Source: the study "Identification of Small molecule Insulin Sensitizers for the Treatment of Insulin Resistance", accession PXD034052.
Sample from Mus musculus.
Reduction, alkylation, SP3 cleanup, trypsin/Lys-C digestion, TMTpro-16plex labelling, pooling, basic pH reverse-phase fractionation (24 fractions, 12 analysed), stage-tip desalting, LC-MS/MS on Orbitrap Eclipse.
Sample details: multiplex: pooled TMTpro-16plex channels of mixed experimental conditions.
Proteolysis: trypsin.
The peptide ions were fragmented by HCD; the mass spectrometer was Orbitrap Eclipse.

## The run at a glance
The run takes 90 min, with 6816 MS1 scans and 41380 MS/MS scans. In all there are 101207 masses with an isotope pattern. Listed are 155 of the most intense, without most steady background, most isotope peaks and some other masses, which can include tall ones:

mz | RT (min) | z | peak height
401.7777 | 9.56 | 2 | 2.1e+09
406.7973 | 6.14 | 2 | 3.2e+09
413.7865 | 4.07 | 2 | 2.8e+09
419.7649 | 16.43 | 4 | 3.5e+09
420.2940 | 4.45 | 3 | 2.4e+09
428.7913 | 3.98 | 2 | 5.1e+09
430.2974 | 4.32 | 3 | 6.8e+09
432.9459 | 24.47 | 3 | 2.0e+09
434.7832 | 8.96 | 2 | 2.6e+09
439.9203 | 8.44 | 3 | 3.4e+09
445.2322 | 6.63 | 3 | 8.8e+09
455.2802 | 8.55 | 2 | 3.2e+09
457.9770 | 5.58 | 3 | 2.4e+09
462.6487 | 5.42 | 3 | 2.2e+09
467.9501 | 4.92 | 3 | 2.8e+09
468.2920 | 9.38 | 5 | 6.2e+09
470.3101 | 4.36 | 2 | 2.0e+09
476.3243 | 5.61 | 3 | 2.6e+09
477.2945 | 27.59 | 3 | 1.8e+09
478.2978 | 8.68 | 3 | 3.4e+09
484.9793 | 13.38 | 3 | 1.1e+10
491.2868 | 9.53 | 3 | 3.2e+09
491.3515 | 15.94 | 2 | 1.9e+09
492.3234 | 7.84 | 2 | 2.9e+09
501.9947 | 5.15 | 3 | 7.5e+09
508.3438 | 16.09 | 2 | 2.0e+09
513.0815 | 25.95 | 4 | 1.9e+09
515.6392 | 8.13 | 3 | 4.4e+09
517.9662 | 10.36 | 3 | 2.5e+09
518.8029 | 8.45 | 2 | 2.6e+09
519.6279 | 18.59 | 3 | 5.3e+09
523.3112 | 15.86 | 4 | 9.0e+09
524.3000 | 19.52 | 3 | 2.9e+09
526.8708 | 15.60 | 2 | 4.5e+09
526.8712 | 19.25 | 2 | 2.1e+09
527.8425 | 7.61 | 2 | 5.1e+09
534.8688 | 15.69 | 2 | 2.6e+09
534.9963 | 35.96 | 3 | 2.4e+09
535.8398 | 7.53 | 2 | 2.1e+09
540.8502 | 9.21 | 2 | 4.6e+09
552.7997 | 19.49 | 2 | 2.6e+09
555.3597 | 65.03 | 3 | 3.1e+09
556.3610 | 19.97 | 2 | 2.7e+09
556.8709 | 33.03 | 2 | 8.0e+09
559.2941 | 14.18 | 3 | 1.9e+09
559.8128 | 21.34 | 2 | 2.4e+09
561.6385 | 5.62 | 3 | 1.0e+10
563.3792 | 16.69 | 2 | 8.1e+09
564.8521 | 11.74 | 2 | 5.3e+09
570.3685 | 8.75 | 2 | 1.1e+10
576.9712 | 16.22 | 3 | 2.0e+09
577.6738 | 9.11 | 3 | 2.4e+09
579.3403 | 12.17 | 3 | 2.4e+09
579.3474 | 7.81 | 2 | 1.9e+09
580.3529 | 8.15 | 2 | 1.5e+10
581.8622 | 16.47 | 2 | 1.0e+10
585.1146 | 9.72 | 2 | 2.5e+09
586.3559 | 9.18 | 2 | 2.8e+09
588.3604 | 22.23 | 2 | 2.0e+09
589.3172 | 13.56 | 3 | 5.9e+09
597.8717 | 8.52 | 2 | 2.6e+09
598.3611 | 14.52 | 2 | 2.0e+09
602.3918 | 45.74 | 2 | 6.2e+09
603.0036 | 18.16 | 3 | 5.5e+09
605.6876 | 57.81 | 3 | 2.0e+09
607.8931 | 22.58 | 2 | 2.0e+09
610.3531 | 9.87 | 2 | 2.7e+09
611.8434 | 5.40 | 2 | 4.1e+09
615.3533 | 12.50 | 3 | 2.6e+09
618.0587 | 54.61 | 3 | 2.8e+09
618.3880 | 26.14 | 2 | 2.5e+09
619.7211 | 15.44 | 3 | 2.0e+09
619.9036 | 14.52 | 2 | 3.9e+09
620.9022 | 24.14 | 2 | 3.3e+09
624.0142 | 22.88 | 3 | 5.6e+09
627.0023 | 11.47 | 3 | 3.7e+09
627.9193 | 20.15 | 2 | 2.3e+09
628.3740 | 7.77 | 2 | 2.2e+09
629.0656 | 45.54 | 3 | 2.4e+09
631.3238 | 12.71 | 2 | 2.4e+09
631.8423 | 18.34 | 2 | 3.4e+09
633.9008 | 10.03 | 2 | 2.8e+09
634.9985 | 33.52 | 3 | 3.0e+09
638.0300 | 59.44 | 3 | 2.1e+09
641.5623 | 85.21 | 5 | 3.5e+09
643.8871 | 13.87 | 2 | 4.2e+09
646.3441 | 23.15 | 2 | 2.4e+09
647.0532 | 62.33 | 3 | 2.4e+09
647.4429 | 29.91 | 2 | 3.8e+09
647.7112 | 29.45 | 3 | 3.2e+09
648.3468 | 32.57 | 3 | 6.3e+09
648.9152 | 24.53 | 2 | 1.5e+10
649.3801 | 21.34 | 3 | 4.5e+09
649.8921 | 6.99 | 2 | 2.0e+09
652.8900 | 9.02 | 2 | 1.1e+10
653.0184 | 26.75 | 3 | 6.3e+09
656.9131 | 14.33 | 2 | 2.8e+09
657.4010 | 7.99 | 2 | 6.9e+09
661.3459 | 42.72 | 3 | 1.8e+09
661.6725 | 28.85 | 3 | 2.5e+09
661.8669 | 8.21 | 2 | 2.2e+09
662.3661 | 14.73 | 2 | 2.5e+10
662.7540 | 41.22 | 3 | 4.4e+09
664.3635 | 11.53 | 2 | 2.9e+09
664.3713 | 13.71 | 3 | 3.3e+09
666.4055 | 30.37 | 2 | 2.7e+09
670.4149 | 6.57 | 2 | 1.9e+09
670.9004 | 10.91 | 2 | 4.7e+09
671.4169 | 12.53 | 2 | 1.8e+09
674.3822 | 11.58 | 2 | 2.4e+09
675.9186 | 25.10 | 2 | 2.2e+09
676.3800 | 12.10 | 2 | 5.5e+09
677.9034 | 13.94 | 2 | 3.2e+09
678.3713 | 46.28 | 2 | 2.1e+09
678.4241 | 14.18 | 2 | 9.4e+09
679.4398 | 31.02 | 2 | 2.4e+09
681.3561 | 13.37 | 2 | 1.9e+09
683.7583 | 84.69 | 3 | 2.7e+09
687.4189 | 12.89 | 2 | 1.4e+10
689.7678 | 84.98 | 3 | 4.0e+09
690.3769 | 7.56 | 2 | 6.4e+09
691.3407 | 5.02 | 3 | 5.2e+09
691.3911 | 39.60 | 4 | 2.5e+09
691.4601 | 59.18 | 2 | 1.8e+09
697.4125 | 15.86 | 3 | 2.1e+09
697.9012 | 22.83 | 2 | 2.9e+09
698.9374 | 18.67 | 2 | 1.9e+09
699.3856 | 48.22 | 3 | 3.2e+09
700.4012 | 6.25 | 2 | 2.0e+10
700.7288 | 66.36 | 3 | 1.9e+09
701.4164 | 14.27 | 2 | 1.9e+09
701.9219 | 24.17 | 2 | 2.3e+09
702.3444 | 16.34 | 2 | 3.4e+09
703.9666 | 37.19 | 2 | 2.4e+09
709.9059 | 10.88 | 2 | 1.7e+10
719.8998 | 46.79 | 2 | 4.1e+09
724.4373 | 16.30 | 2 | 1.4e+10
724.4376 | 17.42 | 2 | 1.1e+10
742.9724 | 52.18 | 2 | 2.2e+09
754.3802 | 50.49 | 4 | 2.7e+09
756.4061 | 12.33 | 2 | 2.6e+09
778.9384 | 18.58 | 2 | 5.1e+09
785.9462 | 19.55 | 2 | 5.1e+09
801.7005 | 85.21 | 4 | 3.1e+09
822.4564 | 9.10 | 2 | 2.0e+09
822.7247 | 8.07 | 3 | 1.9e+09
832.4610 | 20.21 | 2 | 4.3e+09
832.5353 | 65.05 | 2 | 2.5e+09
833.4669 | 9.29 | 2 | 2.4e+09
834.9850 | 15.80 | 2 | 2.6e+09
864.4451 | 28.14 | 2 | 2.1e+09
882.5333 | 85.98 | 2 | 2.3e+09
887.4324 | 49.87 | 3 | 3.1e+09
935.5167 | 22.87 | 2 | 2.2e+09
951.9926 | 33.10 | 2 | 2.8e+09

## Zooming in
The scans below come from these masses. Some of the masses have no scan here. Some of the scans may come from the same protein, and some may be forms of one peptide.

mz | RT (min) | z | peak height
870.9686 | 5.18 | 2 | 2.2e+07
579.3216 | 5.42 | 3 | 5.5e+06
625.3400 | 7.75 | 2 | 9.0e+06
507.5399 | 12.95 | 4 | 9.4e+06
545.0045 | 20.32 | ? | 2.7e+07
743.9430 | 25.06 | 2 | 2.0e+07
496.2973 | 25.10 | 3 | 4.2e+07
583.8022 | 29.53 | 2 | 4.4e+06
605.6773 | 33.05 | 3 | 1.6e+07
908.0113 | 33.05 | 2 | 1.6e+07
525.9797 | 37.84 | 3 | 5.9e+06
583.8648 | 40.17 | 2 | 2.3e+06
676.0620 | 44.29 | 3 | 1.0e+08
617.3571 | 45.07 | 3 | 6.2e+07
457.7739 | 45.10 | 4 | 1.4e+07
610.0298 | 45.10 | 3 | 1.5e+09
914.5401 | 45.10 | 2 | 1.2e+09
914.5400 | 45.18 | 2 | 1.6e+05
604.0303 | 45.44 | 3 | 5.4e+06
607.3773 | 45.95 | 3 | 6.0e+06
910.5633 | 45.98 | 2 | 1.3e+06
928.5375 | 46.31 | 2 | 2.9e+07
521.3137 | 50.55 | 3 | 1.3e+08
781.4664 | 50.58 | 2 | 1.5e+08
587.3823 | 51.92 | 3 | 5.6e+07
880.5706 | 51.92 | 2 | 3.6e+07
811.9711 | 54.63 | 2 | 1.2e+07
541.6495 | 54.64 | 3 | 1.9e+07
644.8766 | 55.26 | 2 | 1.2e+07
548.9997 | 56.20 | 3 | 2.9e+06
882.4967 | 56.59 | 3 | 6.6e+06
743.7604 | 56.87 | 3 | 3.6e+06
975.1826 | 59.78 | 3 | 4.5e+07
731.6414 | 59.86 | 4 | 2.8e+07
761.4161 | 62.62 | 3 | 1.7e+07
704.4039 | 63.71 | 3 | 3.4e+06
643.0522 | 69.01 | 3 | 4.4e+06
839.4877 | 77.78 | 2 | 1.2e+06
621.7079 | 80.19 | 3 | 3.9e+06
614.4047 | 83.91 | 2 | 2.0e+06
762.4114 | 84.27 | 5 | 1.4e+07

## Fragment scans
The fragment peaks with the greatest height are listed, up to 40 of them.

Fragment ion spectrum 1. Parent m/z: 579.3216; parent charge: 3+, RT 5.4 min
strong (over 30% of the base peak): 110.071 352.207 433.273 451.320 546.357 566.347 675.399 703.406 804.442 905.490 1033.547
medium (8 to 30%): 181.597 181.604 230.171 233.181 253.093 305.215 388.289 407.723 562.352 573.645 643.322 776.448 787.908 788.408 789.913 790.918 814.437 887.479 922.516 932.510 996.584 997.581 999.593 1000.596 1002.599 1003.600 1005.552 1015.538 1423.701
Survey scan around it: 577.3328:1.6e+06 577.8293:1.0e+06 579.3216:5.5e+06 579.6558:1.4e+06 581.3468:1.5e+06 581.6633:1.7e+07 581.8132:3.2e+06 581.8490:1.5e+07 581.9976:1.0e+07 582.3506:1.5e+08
Annotated peaks: y2 566.347, y1 451.320, y3 703.406, y3²⁺ 352.207, b3 675.399, b4 804.442, b1 433.273, b2 546.357, b6 1033.547, imm. H 110.071, b5 905.490, b8²⁺ 643.322, internal HD 253.093, intact tag 305.215, b5-H2O 887.479, y5 932.510, y4-NH3 814.437, precursor-NH3³⁺ 573.645, b6-H2O 1015.538, a4 776.448, a6 1005.552, y4-NH3²⁺ 407.723
Peptide candidates:
#1 (tmtpro)-QLEETQHDK(tmtpro) | near certain, 99%
Source protein: Liprin-alpha 1 (Ppfia1, B8QI33)

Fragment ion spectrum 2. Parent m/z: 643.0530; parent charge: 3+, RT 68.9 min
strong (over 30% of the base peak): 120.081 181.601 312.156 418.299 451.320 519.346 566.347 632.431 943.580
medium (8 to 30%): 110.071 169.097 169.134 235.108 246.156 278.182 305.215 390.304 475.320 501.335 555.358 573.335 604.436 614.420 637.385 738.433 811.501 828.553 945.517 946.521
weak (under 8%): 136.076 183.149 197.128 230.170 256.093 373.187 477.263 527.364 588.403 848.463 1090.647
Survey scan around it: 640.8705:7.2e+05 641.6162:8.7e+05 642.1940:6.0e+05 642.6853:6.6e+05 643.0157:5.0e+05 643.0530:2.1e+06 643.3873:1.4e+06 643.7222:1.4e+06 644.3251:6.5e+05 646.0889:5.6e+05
Annotated peaks: b3 632.431, imm. F 120.081, b1 418.299, b6 943.580, internal PVD 312.156, b2 519.346, y2 566.347, y1 451.320, y4 738.433, b3-H2O 614.420, y3 637.385, a1 390.304, intact tag 305.215, a3 604.436, internal PV-CO 169.134, b5 828.553, b2-H2O 501.335, b7 1090.647, internal PV 197.128
Peptide candidates:
#1 (tmtpro)-ITLPVDFVTADK(tmtpro) | near certain, 99%
Source protein: Phosphoglycerate kinase 1 (Pgk1, P09411)

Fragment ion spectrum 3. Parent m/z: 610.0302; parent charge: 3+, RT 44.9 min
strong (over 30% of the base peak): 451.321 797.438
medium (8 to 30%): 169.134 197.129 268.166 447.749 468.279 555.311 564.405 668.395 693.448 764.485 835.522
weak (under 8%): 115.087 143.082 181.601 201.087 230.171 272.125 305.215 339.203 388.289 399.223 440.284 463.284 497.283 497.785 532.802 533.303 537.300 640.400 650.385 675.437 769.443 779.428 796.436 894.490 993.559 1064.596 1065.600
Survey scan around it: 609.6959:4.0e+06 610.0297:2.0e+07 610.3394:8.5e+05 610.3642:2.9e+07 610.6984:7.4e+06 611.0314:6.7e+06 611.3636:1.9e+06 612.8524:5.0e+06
Annotated peaks: b4 797.438, y1 451.321, y2 564.405, b3 668.395, internal PV-CO 169.134, b2 555.311, internal PV 197.129, y3 693.448, internal PVA 268.166, y4 764.485, y5 835.522, b1 468.279, a4 769.443, b6 993.559, b2-H2O 537.300, b3-H2O 650.385, a3 640.400, intact tag 305.215, internal AA 143.082, y3-H2O 675.437, internal AE 201.087, internal AAE 272.125, b5 894.490, internal PVAA 339.203, internal AA-CO 115.087, b7 isotope 1065.600, a1 440.284, b4-H2O 779.428, b7 1064.596
Peptide candidates:
#1 (tmtpro)-YSLEPVAAELK(tmtpro) | near certain, 99%
Source protein: Phosphoglycerate kinase 1 (Pgk1, P09411)

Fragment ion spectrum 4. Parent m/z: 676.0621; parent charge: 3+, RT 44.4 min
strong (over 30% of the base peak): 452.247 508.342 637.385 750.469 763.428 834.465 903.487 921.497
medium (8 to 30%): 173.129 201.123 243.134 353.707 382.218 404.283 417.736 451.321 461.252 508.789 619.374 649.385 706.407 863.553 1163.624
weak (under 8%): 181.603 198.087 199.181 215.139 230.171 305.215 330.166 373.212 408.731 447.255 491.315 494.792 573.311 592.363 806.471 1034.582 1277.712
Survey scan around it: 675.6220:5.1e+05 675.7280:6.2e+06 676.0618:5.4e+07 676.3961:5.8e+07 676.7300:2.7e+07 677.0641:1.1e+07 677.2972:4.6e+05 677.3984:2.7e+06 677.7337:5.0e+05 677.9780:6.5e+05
Annotated peaks: y2 508.342, y3 637.385, b8-H2O 903.487, b8 921.497, b7 834.465, b6 763.428, y4 750.469, b10 1163.624, y1 451.321, b1 404.283, internal LE 243.134, b5 706.407, y3-H2O 619.374, b4 649.385, internal SL 201.123, internal SL-CO 173.129, y5 863.553, b3 592.363, b2 491.315, internal SLE 330.166, b9 1034.582, internal LE-CO 215.139, a7 806.471, intact tag 305.215
Peptide candidates:
#1 (tmtpro)-VSTGGGASLELLEGK(tmtpro) | near certain, 99%
Source protein: Phosphoglycerate kinase 1 (Pgk1, P09411) (or a close relative)

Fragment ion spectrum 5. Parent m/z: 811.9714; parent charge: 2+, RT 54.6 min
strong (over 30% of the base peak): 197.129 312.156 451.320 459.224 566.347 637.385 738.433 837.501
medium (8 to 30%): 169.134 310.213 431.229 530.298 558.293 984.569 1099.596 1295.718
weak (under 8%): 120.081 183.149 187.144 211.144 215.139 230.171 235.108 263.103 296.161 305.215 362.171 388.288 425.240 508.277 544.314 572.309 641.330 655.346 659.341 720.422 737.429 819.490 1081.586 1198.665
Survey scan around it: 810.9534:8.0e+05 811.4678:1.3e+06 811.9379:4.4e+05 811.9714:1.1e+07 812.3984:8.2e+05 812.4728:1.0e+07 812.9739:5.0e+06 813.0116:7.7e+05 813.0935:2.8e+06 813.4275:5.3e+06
Against scan 2, this peptide measures about 304.21 Da lighter. The peaks in common include that scan's y1, y2, y3 and y4. Shifted by that mass: scan 2's b2 to 215.139.
Annotated peaks: y4 738.433, internal PVD 312.156, y1 451.320, internal PVDF 459.224, y3 637.385, y2 566.347, y5 837.501, b2-H2O 197.129, y7 1099.596, y6 984.569, y9 1295.718, internal PVDFV 558.293, b3-H2O 310.213, b2 215.139, internal LPVD 425.240, intact tag 305.215, internal DF 263.103, y8 1198.665, internal VDF 362.171, a2 187.144, internal LP 211.144, y4-H2O 720.422, imm. F 120.081, internal LP-CO 183.149, y7-H2O 1081.586, internal PVDFVT 659.341, internal DF-CO 235.108, y5-H2O 819.490
Peptide candidates:
#1 ITLPVDFVTADK(tmtpro) | near certain, 99%
Source protein: Phosphoglycerate kinase 1 (Pgk1, P09411)

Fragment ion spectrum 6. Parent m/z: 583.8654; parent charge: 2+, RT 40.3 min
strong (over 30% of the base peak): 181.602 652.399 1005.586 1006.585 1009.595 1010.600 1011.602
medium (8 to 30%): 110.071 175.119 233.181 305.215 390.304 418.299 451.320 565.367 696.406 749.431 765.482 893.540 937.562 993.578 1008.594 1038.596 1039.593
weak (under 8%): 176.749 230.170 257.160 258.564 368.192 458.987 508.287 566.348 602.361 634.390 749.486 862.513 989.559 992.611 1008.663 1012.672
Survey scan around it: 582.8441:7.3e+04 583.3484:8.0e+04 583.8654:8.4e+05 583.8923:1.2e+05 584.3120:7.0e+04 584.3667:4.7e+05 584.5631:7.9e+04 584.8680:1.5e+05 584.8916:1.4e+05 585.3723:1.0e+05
Annotated peaks: b3 652.399, b1 418.299, y1 175.119, b5 893.540, y6 749.431, b4 765.482, b2 565.367, a1 390.304, intact tag 305.215, b3-H2O 634.390, y5 602.361, b6 992.611, y2-NH3 257.160
Peptide candidates:
#1 (tmtpro)-IFSLQVR | near certain, 99%
Source protein: Integrin beta-3 (Itgb3, O54890)

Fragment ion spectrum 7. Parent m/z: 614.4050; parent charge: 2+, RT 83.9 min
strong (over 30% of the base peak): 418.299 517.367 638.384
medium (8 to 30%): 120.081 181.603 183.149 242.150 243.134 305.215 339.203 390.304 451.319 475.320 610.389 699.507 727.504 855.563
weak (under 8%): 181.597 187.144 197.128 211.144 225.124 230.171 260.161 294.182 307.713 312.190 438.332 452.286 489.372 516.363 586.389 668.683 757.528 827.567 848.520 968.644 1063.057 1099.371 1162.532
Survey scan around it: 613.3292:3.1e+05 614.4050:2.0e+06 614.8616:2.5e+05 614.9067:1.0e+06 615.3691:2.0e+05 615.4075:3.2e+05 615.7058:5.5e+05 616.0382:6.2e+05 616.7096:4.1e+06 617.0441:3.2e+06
Annotated peaks: b2 517.367, b1 418.299, y2-H2O 242.150, b4 727.504, b5 855.563, a1 390.304, internal PLQ 339.203, y2-NH3 243.134, internal PL-CO 183.149, intact tag 305.215, a4 699.507, a2 489.372, internal VP 197.128, y2 260.161, a5 827.567, internal PL 211.144, b6 968.644, internal PLQI 452.286
Peptide candidates:
#1 (tmtpro)-LVPLQIQL | near certain, 99%
Source protein: Isochorismatase domain-containing protein 1 (Isoc1, Q91V64)

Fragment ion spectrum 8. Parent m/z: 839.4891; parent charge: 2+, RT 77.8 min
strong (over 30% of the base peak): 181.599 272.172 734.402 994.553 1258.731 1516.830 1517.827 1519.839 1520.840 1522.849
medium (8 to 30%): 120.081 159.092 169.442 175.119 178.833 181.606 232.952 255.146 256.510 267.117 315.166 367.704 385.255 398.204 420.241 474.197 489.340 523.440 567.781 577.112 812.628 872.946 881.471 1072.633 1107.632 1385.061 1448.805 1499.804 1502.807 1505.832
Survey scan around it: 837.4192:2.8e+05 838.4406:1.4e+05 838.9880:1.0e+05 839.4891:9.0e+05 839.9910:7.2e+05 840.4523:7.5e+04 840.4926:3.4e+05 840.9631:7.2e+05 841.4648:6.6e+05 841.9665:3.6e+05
Annotated peaks: y10 1258.731, y2 272.172, b6 994.553, b4 734.402, y2-NH3 255.146, b5 881.471, b7 1107.632, imm. W 159.092, b1 420.241, y8 1072.633, y1 175.119, internal SVQ 315.166, imm. F 120.081, y3 385.255
Peptide candidates:
#1 (tmtpro)-DSVQFLIWIPR | near certain, 99%
Source protein: GPI alpha-1,2-mannosyltransferase 3 (Pigb, Q9JJQ0)

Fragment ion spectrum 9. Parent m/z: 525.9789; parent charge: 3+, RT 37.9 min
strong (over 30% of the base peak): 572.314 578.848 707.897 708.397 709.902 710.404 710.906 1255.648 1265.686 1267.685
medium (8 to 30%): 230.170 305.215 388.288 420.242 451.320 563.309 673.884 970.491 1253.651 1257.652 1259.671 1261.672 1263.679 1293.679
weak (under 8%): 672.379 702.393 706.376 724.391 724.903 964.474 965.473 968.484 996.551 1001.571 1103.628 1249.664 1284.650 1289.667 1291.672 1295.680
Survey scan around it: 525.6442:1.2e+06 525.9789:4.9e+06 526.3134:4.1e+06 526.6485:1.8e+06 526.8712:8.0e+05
Annotated peaks: -
Peptide candidates: unassigned

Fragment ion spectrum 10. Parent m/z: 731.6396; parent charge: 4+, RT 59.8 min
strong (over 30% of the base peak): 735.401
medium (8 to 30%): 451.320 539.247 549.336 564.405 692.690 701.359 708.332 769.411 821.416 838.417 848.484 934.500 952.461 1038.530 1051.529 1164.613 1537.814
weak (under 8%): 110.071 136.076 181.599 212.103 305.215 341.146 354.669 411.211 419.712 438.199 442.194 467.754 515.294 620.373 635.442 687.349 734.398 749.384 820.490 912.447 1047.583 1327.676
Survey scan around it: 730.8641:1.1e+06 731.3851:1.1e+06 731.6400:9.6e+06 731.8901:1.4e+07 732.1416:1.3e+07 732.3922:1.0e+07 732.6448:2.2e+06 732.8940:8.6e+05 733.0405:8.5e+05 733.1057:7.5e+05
Annotated peaks: b4 735.401, b5 848.484, y7 701.359, y14 1537.814, y9 952.461, y19³⁺ 692.690, y14²⁺ 769.411, b2 549.336, y10 1051.529, y8 838.417, y19²⁺ 1038.530, y11 1164.613, internal PPNET 539.247, y5 515.294, b3 620.373, y12 1327.676, a5 820.490, internal PPNE 438.199, internal PNET 442.194, y8²⁺ 419.712, internal PN 212.103, intact tag 305.215, internal PNE 341.146, imm. H 110.071, imm. Y 136.076
Peptide candidates:
#1 (tmtpro)-PFADIPPNETPLYLVNHGESGPVR | near certain, 99%
Source protein: SEC24 homolog D, COPII coat complex component (Sec24d, Q6NXL1)

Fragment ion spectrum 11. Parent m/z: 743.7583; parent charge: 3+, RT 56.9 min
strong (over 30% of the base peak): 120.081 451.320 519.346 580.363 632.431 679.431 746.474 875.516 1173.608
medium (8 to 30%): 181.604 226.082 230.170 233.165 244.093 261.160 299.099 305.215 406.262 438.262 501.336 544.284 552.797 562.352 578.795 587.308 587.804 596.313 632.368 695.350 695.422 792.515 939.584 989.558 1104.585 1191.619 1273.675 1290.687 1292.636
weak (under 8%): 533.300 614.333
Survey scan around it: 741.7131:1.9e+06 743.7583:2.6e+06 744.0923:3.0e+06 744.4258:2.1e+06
Annotated peaks: y2 580.363, b3 632.431, y1 451.320, b2 519.346, y3 679.431, b4 746.474, b5 875.516, b8-H2O 1173.608, imm. F 120.081, b1 406.262, y5 939.584, y4 792.515, b8 1191.619, b7 1104.585, y2-H2O 562.352, internal FL-CO 233.165, intact tag 305.215, internal NE 244.093, internal FL 261.160, b9 1290.687, internal NE-H2O 226.082, b2-H2O 501.336, b6 989.558
Peptide candidates:
#1 (tmtpro)-TILNENDSVFLVEK(tmtpro) | near certain, 99%
Source protein: Protein zwilch homolog (Zwilch, Q8R060)

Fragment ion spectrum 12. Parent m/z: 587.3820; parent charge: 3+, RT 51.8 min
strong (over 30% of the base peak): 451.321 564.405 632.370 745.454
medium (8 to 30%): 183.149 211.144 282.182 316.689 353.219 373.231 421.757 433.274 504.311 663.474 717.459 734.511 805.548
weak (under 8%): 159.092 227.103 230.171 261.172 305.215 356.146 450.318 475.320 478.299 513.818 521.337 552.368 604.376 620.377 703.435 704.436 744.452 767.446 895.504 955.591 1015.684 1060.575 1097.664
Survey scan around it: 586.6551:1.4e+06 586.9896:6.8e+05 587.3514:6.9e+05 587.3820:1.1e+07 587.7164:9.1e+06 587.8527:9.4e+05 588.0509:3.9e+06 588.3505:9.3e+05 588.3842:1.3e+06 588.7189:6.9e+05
Annotated peaks: b4 745.454, b3 632.370, y2 564.405, y1 451.321, internal PLA 282.182, y3 663.474, internal IP 211.144, y4 734.511, internal IP-CO 183.149, internal PLAA 353.219, b1 433.274, b2 504.311, y5 805.548, a4 717.459, y7 1015.684, a3 604.376, intact tag 305.215, b8 1097.664, b6 955.591
Peptide candidates:
#1 (tmtpro)-QAQIPLAAVIK(tmtpro) | near certain, 99%
Source protein: SEC24 homolog D, COPII coat complex component (Sec24d, Q6NXL1)

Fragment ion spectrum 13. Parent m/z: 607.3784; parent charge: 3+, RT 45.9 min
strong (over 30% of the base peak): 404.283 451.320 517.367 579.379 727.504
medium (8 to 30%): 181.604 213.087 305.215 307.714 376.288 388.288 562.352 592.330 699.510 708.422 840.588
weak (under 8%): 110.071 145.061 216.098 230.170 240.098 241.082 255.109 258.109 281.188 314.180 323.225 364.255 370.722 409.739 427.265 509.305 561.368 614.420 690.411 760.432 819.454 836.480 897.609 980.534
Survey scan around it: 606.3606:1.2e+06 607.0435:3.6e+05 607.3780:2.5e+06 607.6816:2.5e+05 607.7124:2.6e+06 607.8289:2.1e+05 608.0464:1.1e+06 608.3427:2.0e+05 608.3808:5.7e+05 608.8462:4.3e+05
Annotated peaks: b4 727.504, b2 517.367, y1 451.320, b1 404.283, y2 579.379, y3 708.422, y2-NH3 562.352, b5 840.588, a4 699.510, intact tag 305.215, a1 376.288, b6 897.609, y6 980.534, y4-NH3 819.454, y3-H2O 690.411, b3 614.420, internal QE 258.109, y2-H2O 561.368, internal SQ 216.098, internal QE-H2O 240.098, y4 836.480, internal GS 145.061, y4-H2O²⁺ 409.739
Peptide candidates:
#1 (tmtpro)-VLPLIGSQEQK(tmtpro) | near certain, 99%
Source protein: Isoform 3 of Kinesin-like protein KIF1B (Kif1b, Q60575-3)

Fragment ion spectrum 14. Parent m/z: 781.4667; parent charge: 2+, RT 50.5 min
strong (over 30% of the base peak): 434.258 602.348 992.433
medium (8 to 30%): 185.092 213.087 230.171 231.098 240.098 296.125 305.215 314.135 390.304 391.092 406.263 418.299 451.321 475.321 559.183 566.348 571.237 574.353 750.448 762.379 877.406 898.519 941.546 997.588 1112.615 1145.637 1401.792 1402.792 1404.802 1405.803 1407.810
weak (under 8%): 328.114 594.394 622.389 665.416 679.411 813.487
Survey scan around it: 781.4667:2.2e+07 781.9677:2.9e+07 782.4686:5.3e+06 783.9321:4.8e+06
Annotated peaks: b1 418.299, y1 451.321, intact tag 305.215, a1 390.304, b2 475.321, y2 566.348, b5 750.448, b3 622.389, b4 679.411, y3 665.416, a3 594.394
Peptide candidates:
#1 (tmtpro)-IGFGAFVDK(tmtpro) | near certain, 99%
Source protein: Integrin beta-3 (Itgb3, O54890)

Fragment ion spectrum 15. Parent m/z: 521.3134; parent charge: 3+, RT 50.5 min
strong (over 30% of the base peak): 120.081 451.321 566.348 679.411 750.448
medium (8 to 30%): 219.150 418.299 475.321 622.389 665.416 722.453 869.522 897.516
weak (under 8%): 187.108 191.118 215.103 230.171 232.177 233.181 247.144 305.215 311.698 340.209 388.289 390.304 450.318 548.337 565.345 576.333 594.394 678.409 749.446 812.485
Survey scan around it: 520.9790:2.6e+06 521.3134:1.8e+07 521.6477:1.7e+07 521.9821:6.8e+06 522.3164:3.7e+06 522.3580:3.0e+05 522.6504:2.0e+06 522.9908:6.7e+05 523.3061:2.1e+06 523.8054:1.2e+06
Same neutral mass as scan 14, at another charge and at about the same time. The peaks in common include scan 14's b1, b2, b3, b4, b5, y1, y2 and y3.
Annotated peaks: b5 750.448, y2 566.348, b4 679.411, imm. F 120.081, y1 451.321, b6 897.516, y3 665.416, a5 722.453, b2 475.321, b1 418.299, a6 869.522, b3 622.389, internal FV-CO 219.150, intact tag 305.215, a1 390.304, y4 812.485, a3 594.394, y2-H2O 548.337, internal FV 247.144, internal VD 215.103, internal VD-CO 187.108
Peptide candidates:
#1 (tmtpro)-IGFGAFVDK(tmtpro) | near certain, 99%
Source protein: Integrin beta-3 (Itgb3, O54890)

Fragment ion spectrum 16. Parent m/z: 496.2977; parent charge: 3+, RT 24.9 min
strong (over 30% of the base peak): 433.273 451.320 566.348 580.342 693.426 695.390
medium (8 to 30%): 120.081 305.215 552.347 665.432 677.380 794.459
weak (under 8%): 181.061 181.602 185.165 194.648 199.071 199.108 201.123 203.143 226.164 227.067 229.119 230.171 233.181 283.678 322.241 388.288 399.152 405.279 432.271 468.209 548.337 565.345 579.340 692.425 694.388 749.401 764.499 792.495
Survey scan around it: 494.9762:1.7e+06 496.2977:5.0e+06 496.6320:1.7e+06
Annotated peaks: b2 580.342, b1 433.273, b3 693.426, y3 695.390, y2 566.348, y1 451.320, imm. F 120.081, a2 552.347, y4 794.459, a3 665.432, intact tag 305.215, y3-H2O 677.380, b4 792.495, internal VE-CO 201.123, a1 405.279, internal VE 229.119, y1²⁺ 226.164, y2²⁺ 283.678, a4 764.499, y2-H2O 548.337
Peptide candidates:
#1 (tmtpro)-QFLVEDK(tmtpro) | near certain, 99%
Source protein: SEC24 homolog D, COPII coat complex component (Sec24d, Q6NXL1)

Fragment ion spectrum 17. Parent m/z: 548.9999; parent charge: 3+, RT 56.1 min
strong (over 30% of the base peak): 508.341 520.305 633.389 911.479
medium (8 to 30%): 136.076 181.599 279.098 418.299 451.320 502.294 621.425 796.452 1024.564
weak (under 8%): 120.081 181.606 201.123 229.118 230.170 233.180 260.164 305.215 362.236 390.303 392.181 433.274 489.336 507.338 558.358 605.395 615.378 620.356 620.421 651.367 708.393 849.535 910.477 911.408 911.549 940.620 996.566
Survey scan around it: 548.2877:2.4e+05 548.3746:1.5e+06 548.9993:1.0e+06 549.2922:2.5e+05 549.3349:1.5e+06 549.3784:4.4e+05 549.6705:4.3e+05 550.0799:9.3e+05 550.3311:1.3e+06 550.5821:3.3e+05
Annotated peaks: y2 508.341, b6 911.479, b4 633.389, b3 520.305, y3 621.425, imm. Y 136.076, y1 451.320, internal YD 279.098, b7 1024.564, b3-H2O 502.294, b5 796.452, internal LYD 392.181, b2 433.274, a4 605.395, b4-H2O 615.378, intact tag 305.215, y5 849.535, internal DL 229.118, internal SL 201.123, a7 996.566, b1 362.236
Peptide candidates:
#1 (tmtpro)-GASLYDLLGK(tmtpro) | near certain, 99%
Source protein: Clusterin-associated protein 1 (Cluap1, Q8R3P7)

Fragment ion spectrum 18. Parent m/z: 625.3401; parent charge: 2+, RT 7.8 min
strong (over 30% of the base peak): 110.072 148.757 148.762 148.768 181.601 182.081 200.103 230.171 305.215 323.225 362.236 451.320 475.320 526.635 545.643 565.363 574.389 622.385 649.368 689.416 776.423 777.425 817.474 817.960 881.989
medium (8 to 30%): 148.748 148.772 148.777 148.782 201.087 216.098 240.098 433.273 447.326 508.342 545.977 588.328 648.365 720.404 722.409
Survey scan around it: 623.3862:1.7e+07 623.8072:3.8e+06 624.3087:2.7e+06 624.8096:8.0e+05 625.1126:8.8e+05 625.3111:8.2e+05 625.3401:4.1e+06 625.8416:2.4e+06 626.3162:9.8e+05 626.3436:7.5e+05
Annotated peaks: -
Peptide candidates: no reliable match

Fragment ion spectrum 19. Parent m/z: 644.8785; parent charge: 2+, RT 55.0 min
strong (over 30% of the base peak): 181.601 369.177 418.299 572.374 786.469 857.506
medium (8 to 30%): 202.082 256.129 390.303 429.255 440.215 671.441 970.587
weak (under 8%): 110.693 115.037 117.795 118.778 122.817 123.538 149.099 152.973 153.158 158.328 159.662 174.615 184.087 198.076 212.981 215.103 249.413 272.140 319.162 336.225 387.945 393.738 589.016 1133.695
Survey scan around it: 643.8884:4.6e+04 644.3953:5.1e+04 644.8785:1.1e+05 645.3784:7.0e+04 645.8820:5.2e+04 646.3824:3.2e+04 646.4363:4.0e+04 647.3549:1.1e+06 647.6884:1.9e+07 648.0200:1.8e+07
Annotated peaks: b1 418.299, b5 786.469, b6 857.506, internal PGVD 369.177, b3 572.374, b4 671.441, a1 390.303, internal SN 202.082, b7 970.587, internal PGVDA 440.215, y2-NH3 215.103, y3 319.162
Peptide candidates:
#1 (tmtpro)-LPGVDALSNV | near certain, 99%
Source protein: Phosphoglycerate kinase 1 (Pgk1, P09411)

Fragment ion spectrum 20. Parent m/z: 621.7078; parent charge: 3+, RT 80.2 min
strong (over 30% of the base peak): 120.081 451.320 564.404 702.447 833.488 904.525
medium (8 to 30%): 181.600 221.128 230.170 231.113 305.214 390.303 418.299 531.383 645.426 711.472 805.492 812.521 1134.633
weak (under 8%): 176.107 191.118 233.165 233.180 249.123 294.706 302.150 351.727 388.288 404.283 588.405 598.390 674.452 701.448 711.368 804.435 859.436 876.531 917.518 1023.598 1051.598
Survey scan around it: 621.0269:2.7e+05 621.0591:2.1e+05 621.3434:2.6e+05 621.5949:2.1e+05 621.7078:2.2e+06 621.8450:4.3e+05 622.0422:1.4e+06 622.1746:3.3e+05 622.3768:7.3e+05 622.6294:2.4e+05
Annotated peaks: b5 702.447, y1 451.320, imm. F 120.081, b6 833.488, y2 564.404, b7 904.525, b1 418.299, y3 711.472, b2 531.383, a6 805.492, a1 390.303, intact tag 305.214, internal FT-CO 221.128, internal FT-H2O 231.113, y4 812.521, b9-H2O 1134.633, b4 645.426, internal FT 249.123, b3 588.405, a5 674.452, a7 876.531, b8 1051.598, a8 1023.598
Peptide candidates:
#1 (tmtpro)-IIGGGMAFTFLK(tmtpro) | near certain, 99%
Source protein: Phosphoglycerate kinase 1 (Pgk1, P09411)

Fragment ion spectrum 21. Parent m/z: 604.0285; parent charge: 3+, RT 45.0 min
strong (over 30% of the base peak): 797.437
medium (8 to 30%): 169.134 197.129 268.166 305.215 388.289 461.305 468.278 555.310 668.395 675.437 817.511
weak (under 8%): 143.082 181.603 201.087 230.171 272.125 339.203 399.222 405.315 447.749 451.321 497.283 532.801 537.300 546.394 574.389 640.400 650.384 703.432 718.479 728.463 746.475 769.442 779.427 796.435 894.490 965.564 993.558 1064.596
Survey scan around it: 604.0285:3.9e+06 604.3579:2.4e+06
Compared with scan 3, this peptide measures about 18.01 Da lighter. Shared peaks include scan 3's b1, b2, b3, b4, b5, b6, b7 and y1. Moved by the same mass: that scan's y3 to 675.437, y4 to 746.475, y5 to 817.511.
Annotated peaks: b4 797.437, b3 668.395, intact tag 305.215, b2 555.310, internal PV-CO 169.134, y3 675.437, internal PV 197.129, y5 817.511, internal PVA 268.166, b1 468.278, a4 769.442, y4 746.475, b6 993.558, y1 451.321, b2-H2O 537.300, b3-H2O 650.384, a3 640.400, y2-H2O 546.394, b4-H2O 779.427, b5 894.490, b7 1064.596, y4-H2O 728.463, internal AA 143.082, internal PVAA 339.203, a6 965.564
Peptide candidates:
#1 (tmtpro)-YSLEPVAAE(-h2o)LK(tmtpro) | toss-up, 50%
#2 something else | toss-up, 50%
Source protein: Phosphoglycerate kinase 1 (Pgk1, P09411), if the peptide is right

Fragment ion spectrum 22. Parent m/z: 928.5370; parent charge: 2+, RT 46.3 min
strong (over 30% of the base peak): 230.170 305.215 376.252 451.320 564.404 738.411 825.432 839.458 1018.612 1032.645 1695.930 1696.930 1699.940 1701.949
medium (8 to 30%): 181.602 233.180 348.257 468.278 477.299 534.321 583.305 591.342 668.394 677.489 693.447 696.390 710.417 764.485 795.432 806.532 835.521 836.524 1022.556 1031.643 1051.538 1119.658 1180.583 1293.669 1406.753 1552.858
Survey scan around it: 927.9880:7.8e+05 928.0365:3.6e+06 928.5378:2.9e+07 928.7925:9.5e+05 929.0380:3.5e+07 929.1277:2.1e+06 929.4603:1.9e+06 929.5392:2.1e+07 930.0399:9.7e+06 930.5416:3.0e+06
Relative to scan 3, the neutral mass is about 27.99 Da heavier. The peaks in common include that scan's b1, y1, y2, y3, y4 and y5. Shifted by that mass: scan 3's b2 to 583.305, b3 to 696.390, b4 to 825.432.
Annotated peaks: y1 451.320, b4 825.432, y2 564.404, y7 isotope 1032.645, intact tag 305.215, y7 1031.643, b1 468.278, b3 696.390, y4 764.485, y5 835.521, b2 583.305, y3 693.447, a3 668.394
Peptide candidates:
#1 (tmtpro)-YS(fo)LEPVAAELK(tmtpro) | very likely, 90%
Source protein: Phosphoglycerate kinase 1 (Pgk1, P09411)

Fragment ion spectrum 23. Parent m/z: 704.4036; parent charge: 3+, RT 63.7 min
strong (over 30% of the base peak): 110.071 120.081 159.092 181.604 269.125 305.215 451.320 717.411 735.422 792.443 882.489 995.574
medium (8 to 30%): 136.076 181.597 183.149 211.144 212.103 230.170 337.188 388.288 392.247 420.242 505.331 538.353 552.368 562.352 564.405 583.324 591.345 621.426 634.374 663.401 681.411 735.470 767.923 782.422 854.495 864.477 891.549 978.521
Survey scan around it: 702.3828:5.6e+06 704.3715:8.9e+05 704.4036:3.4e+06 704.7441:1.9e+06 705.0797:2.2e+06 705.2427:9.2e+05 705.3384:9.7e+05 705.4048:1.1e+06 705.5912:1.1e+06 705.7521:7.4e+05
Annotated peaks: y1 451.320, imm. W 159.092, b5 792.443, intact tag 305.215, y2 552.368, y5 891.549, b6 978.521, y3 681.411, b4 663.401, b3 562.352
Peptide candidates:
#1 (tmtpro)-TGVTEWLEPLETK(tmtpro) | near certain, 99%
Source protein: Protein zwilch homolog (Zwilch, Q8R060)

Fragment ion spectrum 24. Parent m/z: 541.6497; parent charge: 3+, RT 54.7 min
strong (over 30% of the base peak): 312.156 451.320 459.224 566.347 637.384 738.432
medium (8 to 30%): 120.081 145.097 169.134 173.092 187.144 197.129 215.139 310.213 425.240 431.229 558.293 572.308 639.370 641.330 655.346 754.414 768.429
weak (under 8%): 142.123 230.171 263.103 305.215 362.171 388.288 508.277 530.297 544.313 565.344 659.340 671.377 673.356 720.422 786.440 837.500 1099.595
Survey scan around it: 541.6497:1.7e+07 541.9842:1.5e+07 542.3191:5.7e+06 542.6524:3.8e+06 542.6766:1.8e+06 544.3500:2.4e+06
The same neutral mass as scan 5, at another charge and at about the same time. Recurring here: scan 5's b2, y1, y2, y3, y4, y5 and y7.
Annotated peaks: y2 566.347, internal PVD 312.156, y1 451.320, y4 738.432, y3 637.384, internal PVDF 459.224, b2-H2O 197.129, imm. F 120.081, internal TA-CO 145.097, a2 187.144, internal PVDFV 558.293, b3-H2O 310.213, b6 639.370, b7-H2O 768.429, b2 215.139, internal LPVD 425.240, internal TA 173.092, intact tag 305.215, y5 837.500, internal DF 263.103, b7 786.440, internal VDF 362.171, y7 1099.595, internal PVDFVT 659.340, y4-H2O 720.422
Peptide candidates:
#1 ITLPVDFVTADK(tmtpro) | near certain, 99%
Source protein: Phosphoglycerate kinase 1 (Pgk1, P09411)

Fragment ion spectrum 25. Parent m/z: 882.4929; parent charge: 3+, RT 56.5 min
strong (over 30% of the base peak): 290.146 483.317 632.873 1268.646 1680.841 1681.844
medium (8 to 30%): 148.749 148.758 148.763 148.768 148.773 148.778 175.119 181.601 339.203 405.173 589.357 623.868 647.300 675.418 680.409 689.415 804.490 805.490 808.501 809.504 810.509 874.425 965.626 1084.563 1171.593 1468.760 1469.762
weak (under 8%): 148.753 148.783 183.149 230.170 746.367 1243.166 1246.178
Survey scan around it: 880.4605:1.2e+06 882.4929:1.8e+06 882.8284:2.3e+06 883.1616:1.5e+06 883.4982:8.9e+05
Annotated peaks: b3²⁺ 483.317, y2 290.146, y11 1268.646, y15 isotope 1681.844, b6²⁺ 632.873, y15 1680.841, b5²⁺ 589.357, y1 175.119, b3 965.626, y3 405.173, b7²⁺ 689.415, y13 isotope 1469.762, y13 1468.760, internal PIQ 339.203, b6-H2O²⁺ 623.868, y9 1084.563, b7-H2O²⁺ 680.409, y5 647.300, y10 1171.593, y7 874.425, y6 746.367
Peptide candidates:
#1 (tmtpro)-K(tmtpro)LDPDSIPSPIQVIEN(deam)DR | near certain, 99%
Source protein: SEC24 homolog D, COPII coat complex component (Sec24d, Q6NXL1)

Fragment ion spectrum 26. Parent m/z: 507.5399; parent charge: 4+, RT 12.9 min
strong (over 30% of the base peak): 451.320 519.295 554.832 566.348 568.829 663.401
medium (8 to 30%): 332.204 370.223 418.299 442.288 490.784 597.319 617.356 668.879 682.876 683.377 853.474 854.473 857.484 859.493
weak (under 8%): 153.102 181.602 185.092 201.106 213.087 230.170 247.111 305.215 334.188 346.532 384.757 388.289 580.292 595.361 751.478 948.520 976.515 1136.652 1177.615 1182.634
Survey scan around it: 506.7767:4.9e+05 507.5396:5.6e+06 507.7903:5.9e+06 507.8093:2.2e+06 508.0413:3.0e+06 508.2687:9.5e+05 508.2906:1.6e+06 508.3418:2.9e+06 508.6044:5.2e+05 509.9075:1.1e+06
Annotated peaks: b8²⁺ 568.829, y3 663.401, b7²⁺ 519.295, y2 566.348, y1 451.320, y3²⁺ 332.204, b6²⁺ 490.784, b9²⁺ 617.356, b10²⁺ isotope 683.377, b10²⁺ 682.876, intact tag 305.215, b7³⁺ 346.532, internal PD 213.087, internal PD-CO 185.092, b8 1136.652
Peptide candidates:
#1 (tmtpro)-HLGRPDGVPMPDK(tmtpro) | near certain, 98%
Source protein: Phosphoglycerate kinase 1 (Pgk1, P09411)

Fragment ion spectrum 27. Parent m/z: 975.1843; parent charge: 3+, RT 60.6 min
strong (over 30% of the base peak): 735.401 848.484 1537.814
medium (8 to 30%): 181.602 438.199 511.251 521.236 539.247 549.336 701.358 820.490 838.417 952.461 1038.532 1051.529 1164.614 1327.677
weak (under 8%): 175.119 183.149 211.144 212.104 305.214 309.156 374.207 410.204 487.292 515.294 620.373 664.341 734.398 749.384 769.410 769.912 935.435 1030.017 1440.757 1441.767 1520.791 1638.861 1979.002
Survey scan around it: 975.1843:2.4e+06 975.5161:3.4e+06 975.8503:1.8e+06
The same neutral mass as scan 10, at another charge. Recurring here: that scan's y8, y9, y10, y11, y12, y14, y14²⁺ and y19²⁺.
Annotated peaks: b4 735.401, b5 848.484, y14 1537.814, y9 952.461, y10 1051.529, internal PPNE 438.199, internal PPNET 539.247, y11 1164.614, y7 701.358, y8 838.417, y12 1327.677, b2 549.336, y19²⁺ 1038.532, a5 820.490, b3 620.373, internal PPN 309.156, internal IP-CO 183.149, intact tag 305.214, internal PLY 374.207, y5 515.294, y18 1979.002, internal IP 211.144, y14²⁺ isotope 769.912, y15 1638.861, y14-NH3 1520.791, y9-NH3 935.435, y14²⁺ 769.410, y19-NH3²⁺ 1030.017, y12²⁺ 664.341, y1 175.119, internal PLYL 487.292, internal PN 212.104, y13 1440.757
Peptide candidates:
#1 (tmtpro)-PFADIPPNETPLYLVNHGESGPVR | near certain, 99%
Source protein: SEC24 homolog D, COPII coat complex component (Sec24d, Q6NXL1)

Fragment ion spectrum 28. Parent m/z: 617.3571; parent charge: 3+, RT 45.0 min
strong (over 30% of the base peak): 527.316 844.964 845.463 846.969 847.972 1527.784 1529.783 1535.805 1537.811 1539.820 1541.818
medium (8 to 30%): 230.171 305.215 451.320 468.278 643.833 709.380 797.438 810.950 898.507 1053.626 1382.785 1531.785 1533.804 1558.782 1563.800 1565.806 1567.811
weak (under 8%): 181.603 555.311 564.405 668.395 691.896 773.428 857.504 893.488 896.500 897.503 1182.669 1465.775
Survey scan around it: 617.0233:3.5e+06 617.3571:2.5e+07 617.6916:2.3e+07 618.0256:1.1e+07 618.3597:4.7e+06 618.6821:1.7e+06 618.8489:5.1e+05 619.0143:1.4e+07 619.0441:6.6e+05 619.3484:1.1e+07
Annotated peaks: -
Peptide candidates: unassigned

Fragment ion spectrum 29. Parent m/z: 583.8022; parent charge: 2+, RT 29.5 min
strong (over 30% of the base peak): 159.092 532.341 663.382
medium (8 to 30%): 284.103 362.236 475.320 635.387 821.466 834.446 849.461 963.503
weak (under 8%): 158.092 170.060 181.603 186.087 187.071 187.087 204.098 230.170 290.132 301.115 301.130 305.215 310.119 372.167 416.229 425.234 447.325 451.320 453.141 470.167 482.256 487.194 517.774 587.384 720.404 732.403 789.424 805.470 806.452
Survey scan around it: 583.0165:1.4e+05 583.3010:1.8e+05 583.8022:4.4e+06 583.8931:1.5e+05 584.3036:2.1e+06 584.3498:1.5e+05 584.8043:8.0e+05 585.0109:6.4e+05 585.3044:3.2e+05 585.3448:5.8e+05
Annotated peaks: b4 663.382, b3 532.341, imm. W 159.092, a4 635.387, b5 849.461, b2 475.320, b6 963.503, a5 821.466, b1 362.236, internal WN 301.130, y2-NH3 187.071, y2 204.098, a2 447.325, y2-H2O 186.087, internal WNA 372.167, y3-NH3 301.115, intact tag 305.215, y4-NH3 487.194
Peptide candidates:
#1 (tmtpro)-GIGMWNAN | near certain, 99%
Source protein: Di-N-acetylchitobiase (Ctbs, Q8R242)

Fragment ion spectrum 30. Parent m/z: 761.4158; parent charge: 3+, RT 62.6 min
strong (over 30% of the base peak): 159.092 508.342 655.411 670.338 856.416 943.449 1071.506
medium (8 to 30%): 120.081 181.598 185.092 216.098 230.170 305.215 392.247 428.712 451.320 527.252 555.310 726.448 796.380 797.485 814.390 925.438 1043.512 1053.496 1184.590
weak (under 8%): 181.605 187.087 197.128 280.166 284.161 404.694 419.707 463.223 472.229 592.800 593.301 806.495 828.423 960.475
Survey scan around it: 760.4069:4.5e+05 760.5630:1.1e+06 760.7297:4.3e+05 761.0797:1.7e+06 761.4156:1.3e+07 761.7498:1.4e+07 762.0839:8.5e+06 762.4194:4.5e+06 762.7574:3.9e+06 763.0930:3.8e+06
Annotated peaks: b3 670.338, y2 508.342, b6 1071.506, b4 856.416, b5 943.449, imm. W 159.092, y3 655.411, y5 797.485, y4 726.448, b5-H2O 925.438, y1 451.320, b2 555.310, b6-H2O 1053.496, internal SQ 216.098, b1 392.247, intact tag 305.215, imm. F 120.081, a6 1043.512, b7 1184.590, a4 828.423
Peptide candidates:
#1 (tmtpro)-SYDWSQITTVAAFGK(tmtpro) | near certain, 99%
Source protein: Di-N-acetylchitobiase (Ctbs, Q8R242)

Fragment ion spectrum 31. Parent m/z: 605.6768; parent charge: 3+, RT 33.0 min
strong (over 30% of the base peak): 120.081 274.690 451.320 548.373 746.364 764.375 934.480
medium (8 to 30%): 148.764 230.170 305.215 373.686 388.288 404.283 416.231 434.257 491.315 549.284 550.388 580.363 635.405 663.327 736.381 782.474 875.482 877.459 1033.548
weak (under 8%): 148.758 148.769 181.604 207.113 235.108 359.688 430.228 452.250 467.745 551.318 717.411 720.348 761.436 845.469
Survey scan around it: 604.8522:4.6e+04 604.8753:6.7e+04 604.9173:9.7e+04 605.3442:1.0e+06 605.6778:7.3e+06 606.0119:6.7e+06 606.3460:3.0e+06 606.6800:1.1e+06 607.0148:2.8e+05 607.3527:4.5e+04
Annotated peaks: y2 548.373, b7 934.480, y1 451.320, b5 764.375, imm. F 120.081, b5-H2O 746.364, y2²⁺ 274.690, y3 635.405, b4 663.327, b8 1033.548, y4 782.474, intact tag 305.215, b2 549.284, b6 877.459, b1 434.257, a5 736.381, internal FS 235.108, internal FS-CO 207.113
Peptide candidates:
#1 (tmtpro)-EDGGTLGVFSPK(tmtpro) | near certain, 99%
Source protein: Isoform 3 of Kinesin-like protein KIF1B (Kif1b, Q60575-3) (or a close relative)

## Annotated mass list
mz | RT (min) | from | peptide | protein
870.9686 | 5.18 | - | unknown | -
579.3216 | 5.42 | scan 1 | (tmtpro)-QLEETQHDK(tmtpro) | Ppfia1
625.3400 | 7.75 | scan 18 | unknown | -
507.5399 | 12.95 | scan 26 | (tmtpro)-HLGRPDGVPMPDK(tmtpro) | Pgk1
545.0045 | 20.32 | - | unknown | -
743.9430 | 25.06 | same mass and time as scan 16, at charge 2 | (tmtpro)-QFLVEDK(tmtpro) | Sec24d
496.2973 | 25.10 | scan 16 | (tmtpro)-QFLVEDK(tmtpro) | Sec24d
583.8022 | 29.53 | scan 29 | (tmtpro)-GIGMWNAN | Ctbs
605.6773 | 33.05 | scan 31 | (tmtpro)-EDGGTLGVFSPK(tmtpro) | Kif1b (or a close relative)
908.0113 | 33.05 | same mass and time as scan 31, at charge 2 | (tmtpro)-EDGGTLGVFSPK(tmtpro) | Kif1b (or a close relative)
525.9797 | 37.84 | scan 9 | unknown | -
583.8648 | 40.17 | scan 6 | (tmtpro)-IFSLQVR | Itgb3
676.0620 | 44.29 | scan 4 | (tmtpro)-VSTGGGASLELLEGK(tmtpro) | Pgk1 (or a close relative)
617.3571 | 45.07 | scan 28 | unknown | -
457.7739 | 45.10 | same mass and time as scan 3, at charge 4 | (tmtpro)-YSLEPVAAELK(tmtpro) | Pgk1
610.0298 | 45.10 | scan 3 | (tmtpro)-YSLEPVAAELK(tmtpro) | Pgk1
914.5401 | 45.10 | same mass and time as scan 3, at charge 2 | (tmtpro)-YSLEPVAAELK(tmtpro) | Pgk1
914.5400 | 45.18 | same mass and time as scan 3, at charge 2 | (tmtpro)-YSLEPVAAELK(tmtpro) | Pgk1
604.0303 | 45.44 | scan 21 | (tmtpro)-YSLEPVAAE(-h2o)LK(tmtpro) (uncertain) | Pgk1, if the peptide is right
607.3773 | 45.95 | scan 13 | (tmtpro)-VLPLIGSQEQK(tmtpro) | Kif1b
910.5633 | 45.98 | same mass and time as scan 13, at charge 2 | (tmtpro)-VLPLIGSQEQK(tmtpro) | Kif1b
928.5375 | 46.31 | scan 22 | (tmtpro)-YS(fo)LEPVAAELK(tmtpro) | Pgk1
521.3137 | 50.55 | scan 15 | (tmtpro)-IGFGAFVDK(tmtpro) | Itgb3
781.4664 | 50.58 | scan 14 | (tmtpro)-IGFGAFVDK(tmtpro) | Itgb3
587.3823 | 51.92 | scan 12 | (tmtpro)-QAQIPLAAVIK(tmtpro) | Sec24d
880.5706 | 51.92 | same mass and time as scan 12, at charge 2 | (tmtpro)-QAQIPLAAVIK(tmtpro) | Sec24d
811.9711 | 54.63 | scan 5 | ITLPVDFVTADK(tmtpro) | Pgk1
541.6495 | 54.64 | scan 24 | ITLPVDFVTADK(tmtpro) | Pgk1
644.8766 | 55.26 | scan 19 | (tmtpro)-LPGVDALSNV | Pgk1
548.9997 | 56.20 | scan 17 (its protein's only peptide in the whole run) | (tmtpro)-GASLYDLLGK(tmtpro) | Cluap1 (rests on one peptide)
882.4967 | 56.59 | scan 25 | (tmtpro)-K(tmtpro)LDPDSIPSPIQVIEN(deam)DR | Sec24d
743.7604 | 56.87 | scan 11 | (tmtpro)-TILNENDSVFLVEK(tmtpro) | Zwilch
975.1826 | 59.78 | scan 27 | (tmtpro)-PFADIPPNETPLYLVNHGESGPVR | Sec24d
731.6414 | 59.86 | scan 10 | (tmtpro)-PFADIPPNETPLYLVNHGESGPVR | Sec24d
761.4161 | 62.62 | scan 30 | (tmtpro)-SYDWSQITTVAAFGK(tmtpro) | Ctbs
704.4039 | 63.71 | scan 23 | (tmtpro)-TGVTEWLEPLETK(tmtpro) | Zwilch
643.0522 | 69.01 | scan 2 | (tmtpro)-ITLPVDFVTADK(tmtpro) | Pgk1
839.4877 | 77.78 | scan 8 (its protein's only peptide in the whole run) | (tmtpro)-DSVQFLIWIPR | Pigb (rests on one peptide)
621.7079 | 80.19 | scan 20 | (tmtpro)-IIGGGMAFTFLK(tmtpro) | Pgk1
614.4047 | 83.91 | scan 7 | (tmtpro)-LVPLQIQL | Isoc1
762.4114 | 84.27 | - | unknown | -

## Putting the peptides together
- Scans 2, 3, 4, 5, 19, 20, 22, 24 and 26: 6 peptides of Phosphoglycerate kinase 1 (Pgk1, P09411). These scans cover residues 63-86, 235-246, 280-291, 392-406 and 408-417 of its 417 residues. 1 of the peptides could also come from a close relative. Scan 21 may belong here too.
- Scans 6, 14 and 15: 2 peptides of Integrin beta-3 (Itgb3, O54890). These scans cover residues 124-130 and 176-184 of its 787 residues.
- Scans 10, 12, 16, 25 and 27: 4 peptides of SEC24 homolog D, COPII coat complex component (Sec24d, Q6NXL1). These scans cover residues 258-275, 328-362 and 1002-1008 of its 1032 residues.
- Scans 11 and 23: 2 peptides of Protein zwilch homolog (Zwilch, Q8R060). These scans cover residues 53-66 and 281-293 of its 589 residues.
- Scans 13 and 31: 2 peptides of Isoform 3 of Kinesin-like protein KIF1B (Kif1b, Q60575-3). These scans cover residues 472-483 and 857-867 of its 1150 residues. 1 of the peptides could also come from a close relative.
- Scans 29 and 30: 2 peptides of Di-N-acetylchitobiase (Ctbs, Q8R242). These scans cover residues 56-70 and 334-341 of its 366 residues.